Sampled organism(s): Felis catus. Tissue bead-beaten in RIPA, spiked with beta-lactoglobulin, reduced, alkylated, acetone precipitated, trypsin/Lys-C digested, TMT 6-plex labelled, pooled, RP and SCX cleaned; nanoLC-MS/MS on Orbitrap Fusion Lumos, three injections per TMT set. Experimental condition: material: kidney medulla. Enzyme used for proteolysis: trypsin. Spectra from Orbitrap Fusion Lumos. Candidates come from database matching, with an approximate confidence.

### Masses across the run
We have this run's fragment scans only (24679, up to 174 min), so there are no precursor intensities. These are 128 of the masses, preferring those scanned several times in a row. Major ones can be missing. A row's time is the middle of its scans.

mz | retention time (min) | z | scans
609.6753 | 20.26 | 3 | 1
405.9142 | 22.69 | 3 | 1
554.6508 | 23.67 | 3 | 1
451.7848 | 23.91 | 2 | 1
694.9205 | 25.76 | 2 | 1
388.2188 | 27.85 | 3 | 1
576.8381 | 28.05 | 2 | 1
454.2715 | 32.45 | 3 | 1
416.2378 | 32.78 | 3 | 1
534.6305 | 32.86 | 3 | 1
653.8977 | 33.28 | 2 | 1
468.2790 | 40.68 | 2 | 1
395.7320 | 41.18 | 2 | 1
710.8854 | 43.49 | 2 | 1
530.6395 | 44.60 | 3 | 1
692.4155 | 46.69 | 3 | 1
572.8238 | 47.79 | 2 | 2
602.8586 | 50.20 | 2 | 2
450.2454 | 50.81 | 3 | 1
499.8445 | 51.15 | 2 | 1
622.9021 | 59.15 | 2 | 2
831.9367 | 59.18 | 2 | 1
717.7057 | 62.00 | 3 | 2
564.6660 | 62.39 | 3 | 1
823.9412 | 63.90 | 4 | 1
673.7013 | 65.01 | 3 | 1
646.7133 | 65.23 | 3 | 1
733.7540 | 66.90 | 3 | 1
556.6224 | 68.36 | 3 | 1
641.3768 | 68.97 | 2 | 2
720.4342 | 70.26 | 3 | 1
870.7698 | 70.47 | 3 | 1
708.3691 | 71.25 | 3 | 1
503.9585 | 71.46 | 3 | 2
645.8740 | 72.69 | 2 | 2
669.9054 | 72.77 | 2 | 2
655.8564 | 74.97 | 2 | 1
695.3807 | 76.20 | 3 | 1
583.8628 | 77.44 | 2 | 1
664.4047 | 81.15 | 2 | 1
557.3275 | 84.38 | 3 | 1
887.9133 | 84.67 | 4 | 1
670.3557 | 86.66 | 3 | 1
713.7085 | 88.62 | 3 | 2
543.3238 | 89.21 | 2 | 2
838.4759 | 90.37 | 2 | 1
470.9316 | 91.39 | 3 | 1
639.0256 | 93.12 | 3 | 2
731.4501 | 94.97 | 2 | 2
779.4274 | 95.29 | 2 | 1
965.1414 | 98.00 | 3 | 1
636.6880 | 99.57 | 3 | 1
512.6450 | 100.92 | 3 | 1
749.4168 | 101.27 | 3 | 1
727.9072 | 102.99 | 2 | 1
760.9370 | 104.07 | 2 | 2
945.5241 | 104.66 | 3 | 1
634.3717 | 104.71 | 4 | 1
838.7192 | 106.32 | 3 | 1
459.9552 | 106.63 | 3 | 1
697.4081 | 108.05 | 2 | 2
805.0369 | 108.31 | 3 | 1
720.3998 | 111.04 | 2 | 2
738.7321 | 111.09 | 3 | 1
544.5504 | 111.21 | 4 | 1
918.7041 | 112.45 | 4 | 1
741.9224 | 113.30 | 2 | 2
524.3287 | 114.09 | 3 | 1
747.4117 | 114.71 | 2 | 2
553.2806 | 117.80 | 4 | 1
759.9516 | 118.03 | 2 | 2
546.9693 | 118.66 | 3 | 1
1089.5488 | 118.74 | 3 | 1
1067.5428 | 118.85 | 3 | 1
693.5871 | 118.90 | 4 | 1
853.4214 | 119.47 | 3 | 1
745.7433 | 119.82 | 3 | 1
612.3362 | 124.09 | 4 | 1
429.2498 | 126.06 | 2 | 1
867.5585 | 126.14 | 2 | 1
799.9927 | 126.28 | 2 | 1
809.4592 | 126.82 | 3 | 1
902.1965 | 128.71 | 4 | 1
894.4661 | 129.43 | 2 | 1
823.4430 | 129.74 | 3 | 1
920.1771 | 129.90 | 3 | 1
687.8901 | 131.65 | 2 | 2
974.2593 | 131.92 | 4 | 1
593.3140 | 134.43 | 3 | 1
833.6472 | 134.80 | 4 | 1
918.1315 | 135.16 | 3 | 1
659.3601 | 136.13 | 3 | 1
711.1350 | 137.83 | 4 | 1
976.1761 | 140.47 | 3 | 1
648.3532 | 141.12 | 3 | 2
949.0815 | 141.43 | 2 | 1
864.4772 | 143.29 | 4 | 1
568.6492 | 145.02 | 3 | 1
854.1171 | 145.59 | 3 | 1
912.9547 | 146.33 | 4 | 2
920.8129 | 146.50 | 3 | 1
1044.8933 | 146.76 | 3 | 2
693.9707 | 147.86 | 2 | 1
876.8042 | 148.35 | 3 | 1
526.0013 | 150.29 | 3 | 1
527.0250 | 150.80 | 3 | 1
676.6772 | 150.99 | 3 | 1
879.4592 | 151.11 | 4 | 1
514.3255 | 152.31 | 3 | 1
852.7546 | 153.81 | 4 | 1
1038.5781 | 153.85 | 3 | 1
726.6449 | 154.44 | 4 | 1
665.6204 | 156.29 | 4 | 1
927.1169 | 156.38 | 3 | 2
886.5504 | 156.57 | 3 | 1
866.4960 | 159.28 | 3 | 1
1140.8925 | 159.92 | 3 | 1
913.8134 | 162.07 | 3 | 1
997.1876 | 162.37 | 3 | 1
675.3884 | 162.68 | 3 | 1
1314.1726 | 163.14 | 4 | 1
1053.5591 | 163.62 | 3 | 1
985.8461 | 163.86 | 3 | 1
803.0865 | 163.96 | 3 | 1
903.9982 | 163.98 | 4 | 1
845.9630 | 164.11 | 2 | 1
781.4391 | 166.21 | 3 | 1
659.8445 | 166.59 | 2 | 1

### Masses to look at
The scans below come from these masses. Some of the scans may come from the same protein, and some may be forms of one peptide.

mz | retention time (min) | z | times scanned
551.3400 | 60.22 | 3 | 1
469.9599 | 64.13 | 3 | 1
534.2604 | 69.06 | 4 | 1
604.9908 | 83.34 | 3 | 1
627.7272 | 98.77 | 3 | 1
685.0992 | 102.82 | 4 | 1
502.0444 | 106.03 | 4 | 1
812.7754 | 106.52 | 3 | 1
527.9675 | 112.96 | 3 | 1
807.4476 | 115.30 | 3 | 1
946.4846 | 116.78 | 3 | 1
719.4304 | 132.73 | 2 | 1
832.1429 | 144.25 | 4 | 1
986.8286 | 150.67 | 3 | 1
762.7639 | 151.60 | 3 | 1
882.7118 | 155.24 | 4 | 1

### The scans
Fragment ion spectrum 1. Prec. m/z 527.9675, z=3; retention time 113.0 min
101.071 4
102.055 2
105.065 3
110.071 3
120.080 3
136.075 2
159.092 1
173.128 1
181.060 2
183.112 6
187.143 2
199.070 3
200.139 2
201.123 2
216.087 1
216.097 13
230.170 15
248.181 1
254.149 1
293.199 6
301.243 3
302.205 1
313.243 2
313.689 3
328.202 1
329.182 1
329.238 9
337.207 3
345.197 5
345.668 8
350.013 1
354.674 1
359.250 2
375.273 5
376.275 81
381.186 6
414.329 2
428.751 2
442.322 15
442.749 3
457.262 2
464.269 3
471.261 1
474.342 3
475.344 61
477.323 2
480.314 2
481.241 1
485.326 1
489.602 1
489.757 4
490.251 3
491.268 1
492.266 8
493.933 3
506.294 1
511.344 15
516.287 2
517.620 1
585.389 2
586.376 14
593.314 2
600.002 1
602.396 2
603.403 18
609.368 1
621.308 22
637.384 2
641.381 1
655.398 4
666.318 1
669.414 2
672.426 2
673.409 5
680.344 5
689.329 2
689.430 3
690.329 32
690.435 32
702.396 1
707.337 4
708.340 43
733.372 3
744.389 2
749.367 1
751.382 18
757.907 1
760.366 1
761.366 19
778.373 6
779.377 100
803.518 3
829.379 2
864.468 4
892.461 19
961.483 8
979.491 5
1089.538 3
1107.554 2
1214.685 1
Top candidate: [TMT6plex]-DFESALSQVK[TMT6plex], probability 99%
Peak annotations:
ion	m/z
y1	376.275
y2	475.344
y3	603.403
y3^2	302.205
y4	690.435
y5	803.518
b1	345.197
b2	492.266
b3	621.308
b4	708.340
b5	779.377
b6	892.461
b7	979.491
b8	1107.554
y1-17	359.250
y3-18	585.389
y3-17	586.376
y4-18	672.426
y4-17	673.409
y4-17^2	337.207
b4-18	690.329
b5-18	761.366
b7-18	961.483
b8-18	1089.538
a2	464.269
a3	593.314
a4	680.344
a5	751.382
a6	864.468
int. LS-28	173.128
int. LS-18	183.112
int. LS	201.123
int. SQ	216.097
int. LSQ	329.182
immonium Q	101.071
immonium E	102.055
immonium F	120.080
cleaved tag	230.170

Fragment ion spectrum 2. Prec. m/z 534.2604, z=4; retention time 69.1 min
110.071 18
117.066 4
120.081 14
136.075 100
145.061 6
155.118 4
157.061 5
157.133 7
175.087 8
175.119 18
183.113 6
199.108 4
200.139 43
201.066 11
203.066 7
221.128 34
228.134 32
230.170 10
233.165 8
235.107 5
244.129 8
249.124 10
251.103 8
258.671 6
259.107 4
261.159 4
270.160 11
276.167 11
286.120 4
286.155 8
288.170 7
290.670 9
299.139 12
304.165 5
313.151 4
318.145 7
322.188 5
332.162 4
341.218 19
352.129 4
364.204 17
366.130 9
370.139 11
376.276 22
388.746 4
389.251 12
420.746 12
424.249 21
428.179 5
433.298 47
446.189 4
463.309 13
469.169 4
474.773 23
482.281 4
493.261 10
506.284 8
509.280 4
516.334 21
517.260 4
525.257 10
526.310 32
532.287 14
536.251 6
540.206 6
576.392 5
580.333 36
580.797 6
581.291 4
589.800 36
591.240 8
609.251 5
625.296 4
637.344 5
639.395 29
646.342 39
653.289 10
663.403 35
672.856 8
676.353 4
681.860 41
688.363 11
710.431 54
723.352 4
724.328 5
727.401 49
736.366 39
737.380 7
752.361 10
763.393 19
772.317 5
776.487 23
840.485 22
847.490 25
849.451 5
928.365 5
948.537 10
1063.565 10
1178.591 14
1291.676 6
Top candidate: SGVSDYYALDDTHALHITR, probability 99%
Peak annotations:
ion	m/z
y1	175.119
y2	276.167
y3	389.251
y4	526.310
y5	639.395
y6	710.431
y7	847.490
y7^2	424.249
y8	948.537
y8^2	474.773
y9	1063.565
y9^2	532.287
y10	1178.591
y10^2	589.800
y11	1291.676
y11^2	646.342
y12^2	681.860
y13^2	763.393
b2	145.061
b3	244.129
b5	446.189
b6	609.251
b7	772.317
y4-17	509.280
y10-18^2	580.797
y10-17^2	581.291
y12-18^2	672.856
b4-18	313.151
b5-18	428.179
b6-18	591.240
a2	117.066
int. SD	203.066
int. YA	235.107
int. HAL	322.188
int. SDY	366.130
int. DDTH	469.169
immonium H	110.071
immonium Y	136.075

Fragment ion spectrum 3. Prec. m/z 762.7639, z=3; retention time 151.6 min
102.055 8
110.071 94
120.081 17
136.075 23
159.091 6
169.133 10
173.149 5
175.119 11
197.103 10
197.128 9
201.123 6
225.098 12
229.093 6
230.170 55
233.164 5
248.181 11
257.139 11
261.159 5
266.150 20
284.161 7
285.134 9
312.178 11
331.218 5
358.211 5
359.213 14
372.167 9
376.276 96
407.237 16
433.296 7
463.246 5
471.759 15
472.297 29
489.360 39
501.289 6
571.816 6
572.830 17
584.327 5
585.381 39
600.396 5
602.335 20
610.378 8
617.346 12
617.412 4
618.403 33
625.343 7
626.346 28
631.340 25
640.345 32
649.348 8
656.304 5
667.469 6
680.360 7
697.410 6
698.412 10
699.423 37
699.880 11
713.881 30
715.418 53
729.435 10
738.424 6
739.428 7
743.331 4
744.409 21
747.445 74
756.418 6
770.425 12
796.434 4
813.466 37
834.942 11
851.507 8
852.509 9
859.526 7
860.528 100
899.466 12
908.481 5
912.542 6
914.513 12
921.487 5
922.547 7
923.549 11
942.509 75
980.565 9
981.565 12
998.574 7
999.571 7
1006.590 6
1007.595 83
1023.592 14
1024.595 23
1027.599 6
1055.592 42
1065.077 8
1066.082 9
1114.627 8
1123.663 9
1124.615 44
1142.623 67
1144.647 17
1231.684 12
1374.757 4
Top candidate: [TMT6plex]-EAATLPVSYVTAILALEHR at M+3, probability 90%
Peak annotations:
ion	m/z
y1	175.119
y2	312.178
y5	625.343
y6	738.424
y7	851.507
y8	922.547
y9	1023.592
b1	359.213
b3	501.289
b4	602.335
b5	715.418
b8	998.574
b4-18	584.327
b5-18	697.410
b8-18	980.565
a1	331.218
immonium E	102.055
immonium H	110.071
immonium Y	136.075
cleaved tag	230.170
y5 13C	626.346
b5-18 13C	698.412
y6 13C	739.428
y7 13C	852.509
y8 13C	923.549
b8-18 13C	981.565
b8 13C	999.571
y9 13C	1024.595

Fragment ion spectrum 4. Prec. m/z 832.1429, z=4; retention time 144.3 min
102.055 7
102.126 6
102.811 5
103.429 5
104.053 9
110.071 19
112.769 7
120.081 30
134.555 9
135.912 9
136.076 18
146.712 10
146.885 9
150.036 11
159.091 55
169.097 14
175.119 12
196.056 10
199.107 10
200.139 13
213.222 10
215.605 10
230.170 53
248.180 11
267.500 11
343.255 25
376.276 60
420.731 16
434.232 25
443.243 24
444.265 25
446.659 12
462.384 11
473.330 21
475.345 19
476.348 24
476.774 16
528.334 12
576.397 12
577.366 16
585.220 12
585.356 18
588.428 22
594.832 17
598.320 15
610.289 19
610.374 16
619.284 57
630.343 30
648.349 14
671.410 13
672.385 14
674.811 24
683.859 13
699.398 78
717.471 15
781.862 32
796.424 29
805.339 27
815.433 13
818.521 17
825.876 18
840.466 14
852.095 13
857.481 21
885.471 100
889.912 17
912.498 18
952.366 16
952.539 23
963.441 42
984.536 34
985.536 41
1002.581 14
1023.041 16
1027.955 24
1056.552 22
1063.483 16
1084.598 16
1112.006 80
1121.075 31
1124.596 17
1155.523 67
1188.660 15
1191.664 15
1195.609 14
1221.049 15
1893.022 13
Top candidate: [TMT6plex]-GQLGNWMSPAEFQQAVDERFPGC[Carbamidomethyl]MQGR, probability 99%
Peak annotations:
ion	m/z
y1	175.119
y7	805.339
y10^2	619.284
y14^2	825.876
y15^2	889.912
y16^2	963.441
y17^2	1027.955
y18^2	1063.483
y19^2	1112.006
y20^2	1155.523
y21^2	1221.049
b3	528.334
b4	585.356
b5	699.398
b6	885.471
a6	857.481
immonium E	102.055
immonium M	104.053
immonium F	120.081
immonium W	159.091
cleaved tag	230.170
Apparently also in the isolation window: [TMT6plex]-IPHFGYC[Carbamidomethyl]DEVDLTELVK[TMT6plex] (3+), giving y1 376.276, y2 475.345, b3 577.366, y3 588.428, y4 717.471, y5 818.521

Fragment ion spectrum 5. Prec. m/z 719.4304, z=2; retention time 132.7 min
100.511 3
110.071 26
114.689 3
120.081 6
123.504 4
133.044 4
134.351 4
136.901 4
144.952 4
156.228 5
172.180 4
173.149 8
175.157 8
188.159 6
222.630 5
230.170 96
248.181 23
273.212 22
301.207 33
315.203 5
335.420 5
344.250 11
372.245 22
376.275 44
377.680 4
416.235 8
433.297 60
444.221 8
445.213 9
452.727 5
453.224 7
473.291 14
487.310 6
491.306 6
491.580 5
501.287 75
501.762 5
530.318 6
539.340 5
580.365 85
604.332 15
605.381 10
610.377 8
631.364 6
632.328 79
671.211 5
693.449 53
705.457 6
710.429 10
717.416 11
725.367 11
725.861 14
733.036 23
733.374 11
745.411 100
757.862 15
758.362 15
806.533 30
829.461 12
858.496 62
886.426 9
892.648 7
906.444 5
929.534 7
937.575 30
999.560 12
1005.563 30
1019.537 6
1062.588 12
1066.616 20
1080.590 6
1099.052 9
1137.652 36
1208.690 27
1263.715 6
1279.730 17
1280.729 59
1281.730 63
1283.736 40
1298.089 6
Top candidate: [TMT6plex]-AAEMLIFGK[TMT6plex], probability 99%
Peak annotations:
ion	m/z
y1	376.275
y2	433.297
y3	580.365
y4	693.449
y5	806.533
y6	937.575
y7	1066.616
y8	1137.652
b1	301.207
b2	372.245
b3	501.287
b4	632.328
b5	745.411
b6	858.496
b7	1005.563
b8	1062.588
a1	273.212
a2	344.250
a3	473.291
a4	604.332
a5	717.416
precursor-18^2	710.429
int. AEML	445.213
immonium F	120.081
cleaved tag	230.170

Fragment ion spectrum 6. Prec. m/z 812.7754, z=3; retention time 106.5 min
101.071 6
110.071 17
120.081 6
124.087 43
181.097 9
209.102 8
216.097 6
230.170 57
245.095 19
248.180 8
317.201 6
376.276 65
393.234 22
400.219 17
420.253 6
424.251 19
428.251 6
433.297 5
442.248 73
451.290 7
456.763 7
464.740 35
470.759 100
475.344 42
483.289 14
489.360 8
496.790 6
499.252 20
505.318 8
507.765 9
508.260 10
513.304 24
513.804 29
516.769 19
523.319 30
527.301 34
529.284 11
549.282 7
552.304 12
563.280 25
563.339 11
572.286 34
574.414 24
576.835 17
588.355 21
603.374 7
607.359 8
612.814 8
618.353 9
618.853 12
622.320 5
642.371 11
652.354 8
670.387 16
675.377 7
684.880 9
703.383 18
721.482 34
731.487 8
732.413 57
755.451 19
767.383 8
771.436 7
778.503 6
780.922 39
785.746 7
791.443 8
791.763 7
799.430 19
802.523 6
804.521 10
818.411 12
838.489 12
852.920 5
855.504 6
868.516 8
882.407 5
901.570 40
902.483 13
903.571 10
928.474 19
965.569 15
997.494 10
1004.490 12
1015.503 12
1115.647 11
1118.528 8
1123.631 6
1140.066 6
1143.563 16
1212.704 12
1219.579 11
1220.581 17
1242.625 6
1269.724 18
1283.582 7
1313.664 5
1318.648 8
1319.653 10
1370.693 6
Top candidate: [TMT6plex]-SPDLLM[Oxidation]HQGPPDTAEIIK[TMT6plex], probability 90%
Peak annotations:
ion	m/z
y1	376.276
y2	489.360
y4	731.487
y5	802.523
y6	903.571
y8	1115.647
y9	1212.704
y10	1269.724
b1	317.201
b3	529.284
b4	642.371
b5	755.451
b6	902.483
b9^2	612.814
b12^2	767.383
b6-64	838.489
precursor-64^3	791.443
immonium Q	101.071
immonium H	110.071
cleaved tag	230.170

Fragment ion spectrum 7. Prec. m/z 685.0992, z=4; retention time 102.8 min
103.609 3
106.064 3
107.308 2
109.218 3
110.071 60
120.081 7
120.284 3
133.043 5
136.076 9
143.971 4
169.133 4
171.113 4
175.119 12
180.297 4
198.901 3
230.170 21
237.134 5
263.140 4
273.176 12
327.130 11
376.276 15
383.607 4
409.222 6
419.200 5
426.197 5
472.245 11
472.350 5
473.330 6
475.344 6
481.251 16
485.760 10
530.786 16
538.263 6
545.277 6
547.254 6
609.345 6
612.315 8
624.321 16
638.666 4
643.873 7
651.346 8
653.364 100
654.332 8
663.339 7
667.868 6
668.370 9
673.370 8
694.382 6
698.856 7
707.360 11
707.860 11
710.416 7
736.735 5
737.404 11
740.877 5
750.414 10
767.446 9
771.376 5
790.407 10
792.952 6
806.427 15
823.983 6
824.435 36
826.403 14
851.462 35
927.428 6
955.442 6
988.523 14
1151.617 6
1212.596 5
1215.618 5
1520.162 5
Top candidate: [TMT6plex]-GSYSLSHVYTPNDVHTVIEYAR, probability 99%
Peak annotations:
ion	m/z
y1	175.119
y3	409.222
y4	538.263
y5	651.346
y6	750.414
y7	851.462
y8	988.523
y12^2	707.360
b4	624.321
b5	737.404
b6	824.435
b7^2	481.251
b8^2	530.786
b9^2	612.315
y8-18^2	485.760
b6-18	806.427
b7-18^2	472.245
int. HV	237.134
int. VY	263.140
int. PND	327.130
int. PNDV	426.197
immonium H	110.071
immonium Y	136.076
cleaved tag	230.170
y12^2 13C	707.860

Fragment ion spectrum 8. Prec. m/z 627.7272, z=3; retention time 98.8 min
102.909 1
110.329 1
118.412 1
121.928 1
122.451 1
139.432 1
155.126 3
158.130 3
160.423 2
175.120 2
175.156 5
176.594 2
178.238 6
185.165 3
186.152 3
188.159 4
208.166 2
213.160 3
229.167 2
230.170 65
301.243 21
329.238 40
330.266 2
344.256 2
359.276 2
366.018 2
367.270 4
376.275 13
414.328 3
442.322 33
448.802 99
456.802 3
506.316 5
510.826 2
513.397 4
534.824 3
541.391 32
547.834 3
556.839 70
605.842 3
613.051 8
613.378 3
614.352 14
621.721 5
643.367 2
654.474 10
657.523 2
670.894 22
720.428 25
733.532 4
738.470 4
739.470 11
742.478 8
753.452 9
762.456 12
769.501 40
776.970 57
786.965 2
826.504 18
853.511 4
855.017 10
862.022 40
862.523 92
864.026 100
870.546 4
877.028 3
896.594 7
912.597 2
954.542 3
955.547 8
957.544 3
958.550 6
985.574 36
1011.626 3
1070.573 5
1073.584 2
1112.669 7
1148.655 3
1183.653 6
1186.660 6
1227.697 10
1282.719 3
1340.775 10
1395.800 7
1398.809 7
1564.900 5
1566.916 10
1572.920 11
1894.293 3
Top candidate: [TMT6plex]-VLVLDTDYK[TMT6plex]K[TMT6plex], probability 99%
Peak annotations:
ion	m/z
y1	376.275
y2	733.532
y2^2	367.270
y3	896.594
y3^2	448.802
y4	1011.626
y4^2	506.316
y5	1112.669
y5^2	556.839
y6	1227.697
y6^2	614.352
y7	1340.775
y7^2	670.894
y8^2	720.428
y9^2	776.970
b1	329.238
b2	442.322
b3	541.391
b4	654.474
b5	769.501
b6	870.546
b7	985.574
b9^2	753.452
y5-18^2	547.834
y6-17^2	605.842
a1	301.243
a2	414.328
a3	513.397
precursor-18^3	621.721
int. LV-28	185.165
int. LV	213.160
cleaved tag	230.170

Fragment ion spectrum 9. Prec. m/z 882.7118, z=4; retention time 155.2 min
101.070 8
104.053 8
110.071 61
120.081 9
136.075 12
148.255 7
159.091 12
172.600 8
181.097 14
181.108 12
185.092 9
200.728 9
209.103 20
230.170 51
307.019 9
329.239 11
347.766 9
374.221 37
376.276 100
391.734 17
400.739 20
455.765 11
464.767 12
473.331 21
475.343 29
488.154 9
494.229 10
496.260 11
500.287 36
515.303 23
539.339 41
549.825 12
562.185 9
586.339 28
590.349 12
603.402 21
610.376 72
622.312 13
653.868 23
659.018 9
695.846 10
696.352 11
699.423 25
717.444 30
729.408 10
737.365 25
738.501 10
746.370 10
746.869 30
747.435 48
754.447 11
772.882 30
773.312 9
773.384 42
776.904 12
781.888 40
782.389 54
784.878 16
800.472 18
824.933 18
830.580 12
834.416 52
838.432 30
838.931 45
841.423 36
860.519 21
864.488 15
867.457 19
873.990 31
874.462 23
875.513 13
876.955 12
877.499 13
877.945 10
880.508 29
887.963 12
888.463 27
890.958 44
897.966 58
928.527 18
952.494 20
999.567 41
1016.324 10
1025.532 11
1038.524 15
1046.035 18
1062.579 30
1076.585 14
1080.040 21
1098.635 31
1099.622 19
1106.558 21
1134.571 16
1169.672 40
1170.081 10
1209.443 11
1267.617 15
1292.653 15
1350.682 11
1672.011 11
Top candidate: [TMT6plex]-LEQEFTEHFTAIVQGDTLEDIYNQVK[TMT6plex] at M+2, probability 95%
Peak annotations:
ion	m/z
y1	376.276
y2	475.343
y3	603.402
y4	717.444
y5	880.508
b7	1106.558
b8^2	622.312
b9^2	695.846
b10^2	746.370
b11^2	781.888
b12^2	838.432
b13^2	887.963
y13-18^2	867.457
b10-18^2	737.365
b11-18^2	772.882
b17-17^2	1080.040
precursor-17^4	877.945
immonium Q	101.070
immonium H	110.071
immonium F	120.081
immonium Y	136.075
cleaved tag	230.170
b9^2 13C	696.352
b10^2 13C	746.869
b11-18^2 13C	773.384
b11^2 13C	782.389
b12^2 13C	838.931
b13^2 13C	888.463

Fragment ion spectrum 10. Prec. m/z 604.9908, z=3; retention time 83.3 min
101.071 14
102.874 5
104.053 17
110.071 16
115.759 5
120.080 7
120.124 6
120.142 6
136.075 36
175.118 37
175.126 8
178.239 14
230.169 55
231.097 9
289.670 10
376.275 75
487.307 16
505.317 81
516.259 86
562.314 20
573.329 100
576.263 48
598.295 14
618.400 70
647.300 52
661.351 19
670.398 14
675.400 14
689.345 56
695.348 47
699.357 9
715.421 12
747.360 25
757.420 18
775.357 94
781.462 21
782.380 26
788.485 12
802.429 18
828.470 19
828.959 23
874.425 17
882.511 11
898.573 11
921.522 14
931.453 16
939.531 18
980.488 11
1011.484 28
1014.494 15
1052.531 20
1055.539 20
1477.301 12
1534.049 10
Top candidate: [TMT6plex]-GNDMQVGTYIEK[TMT6plex], probability 99%
Peak annotations:
ion	m/z
y1	376.275
y2	505.317
y3	618.400
y4	781.462
y5	882.511
y6	939.531
b3	516.259
b4	647.300
b5	775.357
b6	874.425
b7	931.453
y2-18	487.307
y6-18	921.522
a5	747.360
immonium Q	101.071
immonium M	104.053
immonium Y	136.075
cleaved tag	230.169

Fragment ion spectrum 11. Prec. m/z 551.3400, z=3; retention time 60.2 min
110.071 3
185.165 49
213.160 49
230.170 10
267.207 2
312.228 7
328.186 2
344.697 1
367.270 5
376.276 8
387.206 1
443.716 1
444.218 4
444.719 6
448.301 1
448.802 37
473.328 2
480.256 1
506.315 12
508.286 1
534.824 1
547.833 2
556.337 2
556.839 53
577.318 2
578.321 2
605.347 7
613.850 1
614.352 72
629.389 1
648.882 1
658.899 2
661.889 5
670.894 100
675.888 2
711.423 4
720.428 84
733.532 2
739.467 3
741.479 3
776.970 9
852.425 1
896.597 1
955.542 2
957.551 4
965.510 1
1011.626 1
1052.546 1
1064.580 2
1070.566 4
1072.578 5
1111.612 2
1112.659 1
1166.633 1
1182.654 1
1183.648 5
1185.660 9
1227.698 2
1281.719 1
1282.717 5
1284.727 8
Compared with scan 8, this peptide measures about 229.16 Da lighter. The peaks in common include that scan's y4, y4^2, y5^2, y6, y6^2, y7^2, y8^2 and y9^2. Shifted by that mass: that scan's b2 to 213.160, b3 to 312.228.
Top candidate: VLVLDTDYK[TMT6plex]K[TMT6plex], probability 99%
Peak annotations:
ion	m/z
y1	376.276
y2	733.532
y2^2	367.270
y3	896.597
y3^2	448.802
y4	1011.626
y4^2	506.315
y5^2	556.839
y6	1227.698
y6^2	614.352
y7^2	670.894
y8^2	720.428
y9^2	776.970
b2	213.160
b3	312.228
y5-18^2	547.833
y6-18^2	605.347
y7-18^2	661.889
y8-18^2	711.423
a2	185.165
int. VLD	328.186
cleaved tag	230.170

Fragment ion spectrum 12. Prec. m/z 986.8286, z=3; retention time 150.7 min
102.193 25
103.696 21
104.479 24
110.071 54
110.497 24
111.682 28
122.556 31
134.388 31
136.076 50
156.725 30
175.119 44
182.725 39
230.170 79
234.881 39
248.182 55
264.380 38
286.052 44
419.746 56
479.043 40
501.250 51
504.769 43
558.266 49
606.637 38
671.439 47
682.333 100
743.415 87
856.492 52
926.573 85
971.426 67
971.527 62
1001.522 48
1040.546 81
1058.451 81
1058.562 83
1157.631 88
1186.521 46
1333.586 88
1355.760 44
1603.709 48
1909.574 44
Top candidate: [TMT6plex]-VSPETIDSVVVGNVFQSSSDAAYMAR, probability 90%
Peak annotations:
ion	m/z
y1	175.119
y6	682.333
y9	971.426
y10	1058.451
y11	1186.521
y12	1333.586
y15	1603.709
b5	743.415
b6	856.492
b7	971.527
b8	1058.562
b9	1157.631
b11	1355.760
b8-18	1040.546
immonium Y	136.076
cleaved tag	230.170

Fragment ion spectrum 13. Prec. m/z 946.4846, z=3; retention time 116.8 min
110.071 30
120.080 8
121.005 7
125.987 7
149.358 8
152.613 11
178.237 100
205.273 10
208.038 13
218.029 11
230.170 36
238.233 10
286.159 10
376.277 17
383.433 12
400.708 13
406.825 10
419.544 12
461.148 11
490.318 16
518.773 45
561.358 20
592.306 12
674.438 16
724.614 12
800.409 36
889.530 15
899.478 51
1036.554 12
Top candidate: [TMT6plex]-NVNNEVHFFENNNFNTIANK[TMT6plex], probability 90%
Peak annotations:
ion	m/z
y1	376.277
y2	490.318
y3	561.358
y4	674.438
y6	889.530
b5	800.409
b6	899.478
b7^2	518.773
b8^2	592.306
immonium H	110.071
immonium F	120.080
cleaved tag	230.170

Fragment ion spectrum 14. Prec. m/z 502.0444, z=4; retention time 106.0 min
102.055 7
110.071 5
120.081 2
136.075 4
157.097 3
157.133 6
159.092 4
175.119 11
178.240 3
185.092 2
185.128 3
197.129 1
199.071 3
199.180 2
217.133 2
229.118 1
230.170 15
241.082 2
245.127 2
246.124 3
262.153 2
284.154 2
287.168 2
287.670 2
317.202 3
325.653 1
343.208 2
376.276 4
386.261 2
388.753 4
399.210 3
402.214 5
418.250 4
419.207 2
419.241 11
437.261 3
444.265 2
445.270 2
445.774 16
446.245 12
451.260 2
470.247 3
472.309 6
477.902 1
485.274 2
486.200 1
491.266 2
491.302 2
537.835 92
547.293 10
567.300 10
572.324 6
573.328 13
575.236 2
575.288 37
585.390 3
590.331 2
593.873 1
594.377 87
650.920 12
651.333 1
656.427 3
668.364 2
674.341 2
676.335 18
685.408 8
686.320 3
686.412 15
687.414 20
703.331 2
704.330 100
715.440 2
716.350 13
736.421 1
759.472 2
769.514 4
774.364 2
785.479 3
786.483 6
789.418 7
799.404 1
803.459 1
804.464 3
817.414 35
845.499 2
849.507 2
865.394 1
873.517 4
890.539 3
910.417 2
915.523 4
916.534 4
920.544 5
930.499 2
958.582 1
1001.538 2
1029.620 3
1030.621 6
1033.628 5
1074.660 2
Top candidate: [TMT6plex]-SEEEILAINK[TMT6plex]PFR at M+1, probability 99%
Peak annotations:
ion	m/z
y1	175.119
y3	419.241
y4^2	388.753
y5	890.539
y5^2	445.774
y7	1074.660
y7^2	537.835
y8^2	594.377
y9^2	650.920
y10^2	715.440
b1	317.202
b2	446.245
b3	575.288
b4	704.330
b5	817.414
b6	930.499
b7	1001.538
b12^2	915.523
y3-17	402.214
y4-17	759.472
y5-17	873.517
y5-17^2	437.261
b4-18	686.320
b5-18	799.404
a2	418.250
a3	547.293
a4	676.335
a5	789.418
int. LA-28	157.133
int. LA	185.128
int. PF-28	217.133
int. PF	245.127
int. NK[TMT6plex]	472.309
int. INK[TMT6plex]	585.390
int. AINK[TMT6plex]	656.427
immonium E	102.055
immonium F	120.081
cleaved tag	230.170

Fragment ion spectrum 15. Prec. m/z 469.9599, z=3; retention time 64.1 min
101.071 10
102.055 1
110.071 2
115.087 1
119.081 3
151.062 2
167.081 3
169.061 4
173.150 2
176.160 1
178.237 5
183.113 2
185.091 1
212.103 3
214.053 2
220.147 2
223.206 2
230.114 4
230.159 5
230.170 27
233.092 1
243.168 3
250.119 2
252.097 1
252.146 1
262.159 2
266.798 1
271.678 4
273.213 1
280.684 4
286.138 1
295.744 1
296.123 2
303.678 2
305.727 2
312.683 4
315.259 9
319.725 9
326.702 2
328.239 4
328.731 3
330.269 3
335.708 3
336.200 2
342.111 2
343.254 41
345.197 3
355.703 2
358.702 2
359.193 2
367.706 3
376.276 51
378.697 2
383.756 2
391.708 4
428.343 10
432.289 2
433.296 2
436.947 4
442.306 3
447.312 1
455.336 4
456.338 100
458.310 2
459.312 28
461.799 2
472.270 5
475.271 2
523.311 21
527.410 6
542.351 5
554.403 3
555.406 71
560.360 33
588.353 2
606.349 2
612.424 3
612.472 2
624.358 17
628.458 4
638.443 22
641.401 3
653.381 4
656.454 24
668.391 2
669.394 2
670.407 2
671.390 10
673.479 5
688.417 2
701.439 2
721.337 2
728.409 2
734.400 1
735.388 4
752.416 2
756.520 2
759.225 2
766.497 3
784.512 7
Top candidate: [TMT6plex]-LIVTQTM[Oxidation]K[TMT6plex], probability 99%
Peak annotations:
ion	m/z
y1	376.276
y2	523.311
y2^2	262.159
y3	624.358
y3^2	312.683
y4	752.416
b1	343.254
b2	456.338
b3	555.406
b4	656.454
b5	784.512
y2-64	459.312
y2-64^2	230.159
y3-64	560.360
y3-18	606.349
y3-64^2	280.684
y3-18^2	303.678
y4-64	688.417
y4-18	734.400
y4-17	735.388
y4-18^2	367.706
b4-18	638.443
b5-18	766.497
a1	315.259
a2	428.343
a3	527.410
a4	628.458
a5	756.520
int. TQ-18	212.103
int. TQ	230.114
immonium Q	101.071
cleaved tag	230.170

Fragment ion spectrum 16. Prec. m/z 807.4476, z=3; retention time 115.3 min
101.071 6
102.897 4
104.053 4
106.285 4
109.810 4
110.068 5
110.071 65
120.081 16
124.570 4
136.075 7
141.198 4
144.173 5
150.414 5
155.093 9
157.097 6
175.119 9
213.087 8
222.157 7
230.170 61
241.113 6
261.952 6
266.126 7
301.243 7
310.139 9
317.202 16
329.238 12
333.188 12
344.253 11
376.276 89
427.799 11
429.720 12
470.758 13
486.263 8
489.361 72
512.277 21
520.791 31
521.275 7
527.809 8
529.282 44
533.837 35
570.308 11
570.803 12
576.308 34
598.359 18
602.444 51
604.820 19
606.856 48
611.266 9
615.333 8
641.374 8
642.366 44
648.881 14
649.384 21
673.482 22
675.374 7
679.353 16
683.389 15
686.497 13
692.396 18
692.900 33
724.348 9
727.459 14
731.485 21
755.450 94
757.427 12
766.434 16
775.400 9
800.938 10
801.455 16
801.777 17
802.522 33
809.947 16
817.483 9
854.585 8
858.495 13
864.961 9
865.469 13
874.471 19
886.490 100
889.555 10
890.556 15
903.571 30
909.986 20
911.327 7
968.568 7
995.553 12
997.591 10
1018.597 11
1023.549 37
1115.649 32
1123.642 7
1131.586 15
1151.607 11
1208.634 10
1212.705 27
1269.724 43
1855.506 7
Against scan 6, this peptide measures about 15.98 Da lighter. Recurring here: scan 6's y1, y2, y4, y5, y6, y8, y9 and y10. Moved by the same mass, divided by the ion's charge: that scan's b6 to 886.490, b9^2 to 604.820.
Top candidate: [TMT6plex]-SPDLLMHQGPPDTAEIIK[TMT6plex], probability 99%
Peak annotations:
ion	m/z
y1	376.276
y2	489.361
y3	602.444
y4	731.485
y5	802.522
y6	903.571
y7	1018.597
y8	1115.649
y9	1212.705
y9^2	606.856
y10	1269.724
b1	317.202
b3	529.282
b4	642.366
b5	755.450
b6	886.490
b7	1023.549
b7^2	512.277
b8	1151.607
b8^2	576.308
b9	1208.634
b9^2	604.820
a5	727.459
a6	858.495
a7	995.553
precursor-17^3	801.777
int. PD	213.087
int. HQ	266.126
int. PPD	310.139
int. PPDTAE	611.266
immonium Q	101.071
immonium M	104.053
immonium H	110.071
cleaved tag	230.170

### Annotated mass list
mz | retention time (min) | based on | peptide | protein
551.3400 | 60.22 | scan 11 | VLVLDTDYK[TMT6plex]K[TMT6plex] | LGB of Bos taurus, a contaminant
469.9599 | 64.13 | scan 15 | [TMT6plex]-LIVTQTM[Oxidation]K[TMT6plex] | LGB of Bos taurus, a contaminant
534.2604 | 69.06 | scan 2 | SGVSDYYALDDTHALHITR | MCCC2
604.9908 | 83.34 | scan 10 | [TMT6plex]-GNDMQVGTYIEK[TMT6plex] | NDUFS1
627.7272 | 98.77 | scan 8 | [TMT6plex]-VLVLDTDYK[TMT6plex]K[TMT6plex] | LGB of Bos taurus, a contaminant
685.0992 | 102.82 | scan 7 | [TMT6plex]-GSYSLSHVYTPNDVHTVIEYAR | HEXB
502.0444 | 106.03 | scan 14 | [TMT6plex]-SEEEILAINK[TMT6plex]PFR at M+1 | CES2
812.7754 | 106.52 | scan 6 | [TMT6plex]-SPDLLM[Oxidation]HQGPPDTAEIIK[TMT6plex] | KGD4
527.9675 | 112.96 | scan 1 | [TMT6plex]-DFESALSQVK[TMT6plex] | ECI2
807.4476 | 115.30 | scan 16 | [TMT6plex]-SPDLLMHQGPPDTAEIIK[TMT6plex] | KGD4
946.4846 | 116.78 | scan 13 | [TMT6plex]-NVNNEVHFFENNNFNTIANK[TMT6plex] | EIF2A
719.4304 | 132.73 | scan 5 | [TMT6plex]-AAEMLIFGK[TMT6plex] | ECI2
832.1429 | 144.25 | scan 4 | [TMT6plex]-GQLGNWMSPAEFQQAVDERFPGC[Carbamidomethyl]MQGR | PCK2
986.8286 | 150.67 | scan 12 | [TMT6plex]-VSPETIDSVVVGNVFQSSSDAAYMAR | ACAA2
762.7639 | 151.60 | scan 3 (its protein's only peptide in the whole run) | [TMT6plex]-EAATLPVSYVTAILALEHR at M+3 | Enoyl reductase (ER) domain-containing protein (A0ABI7WMG4) (rests on one peptide)
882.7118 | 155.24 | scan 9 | [TMT6plex]-LEQEFTEHFTAIVQGDTLEDIYNQVK[TMT6plex] at M+2 | DLG1

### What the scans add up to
- Scans 1 and 5: 2 peptides of Enoyl-CoA delta isomerase 2 (ECI2, A0ABI8A1W1). These scans cover residues 38-47 and 291-299 of its 389 residues.
- Scans 8, 11 and 15: 2 peptides of Beta-lactoglobulin (LGB, P02754, Bos taurus), a common contaminant. These scans cover residues 17-24 and 108-117 of its 178 residues.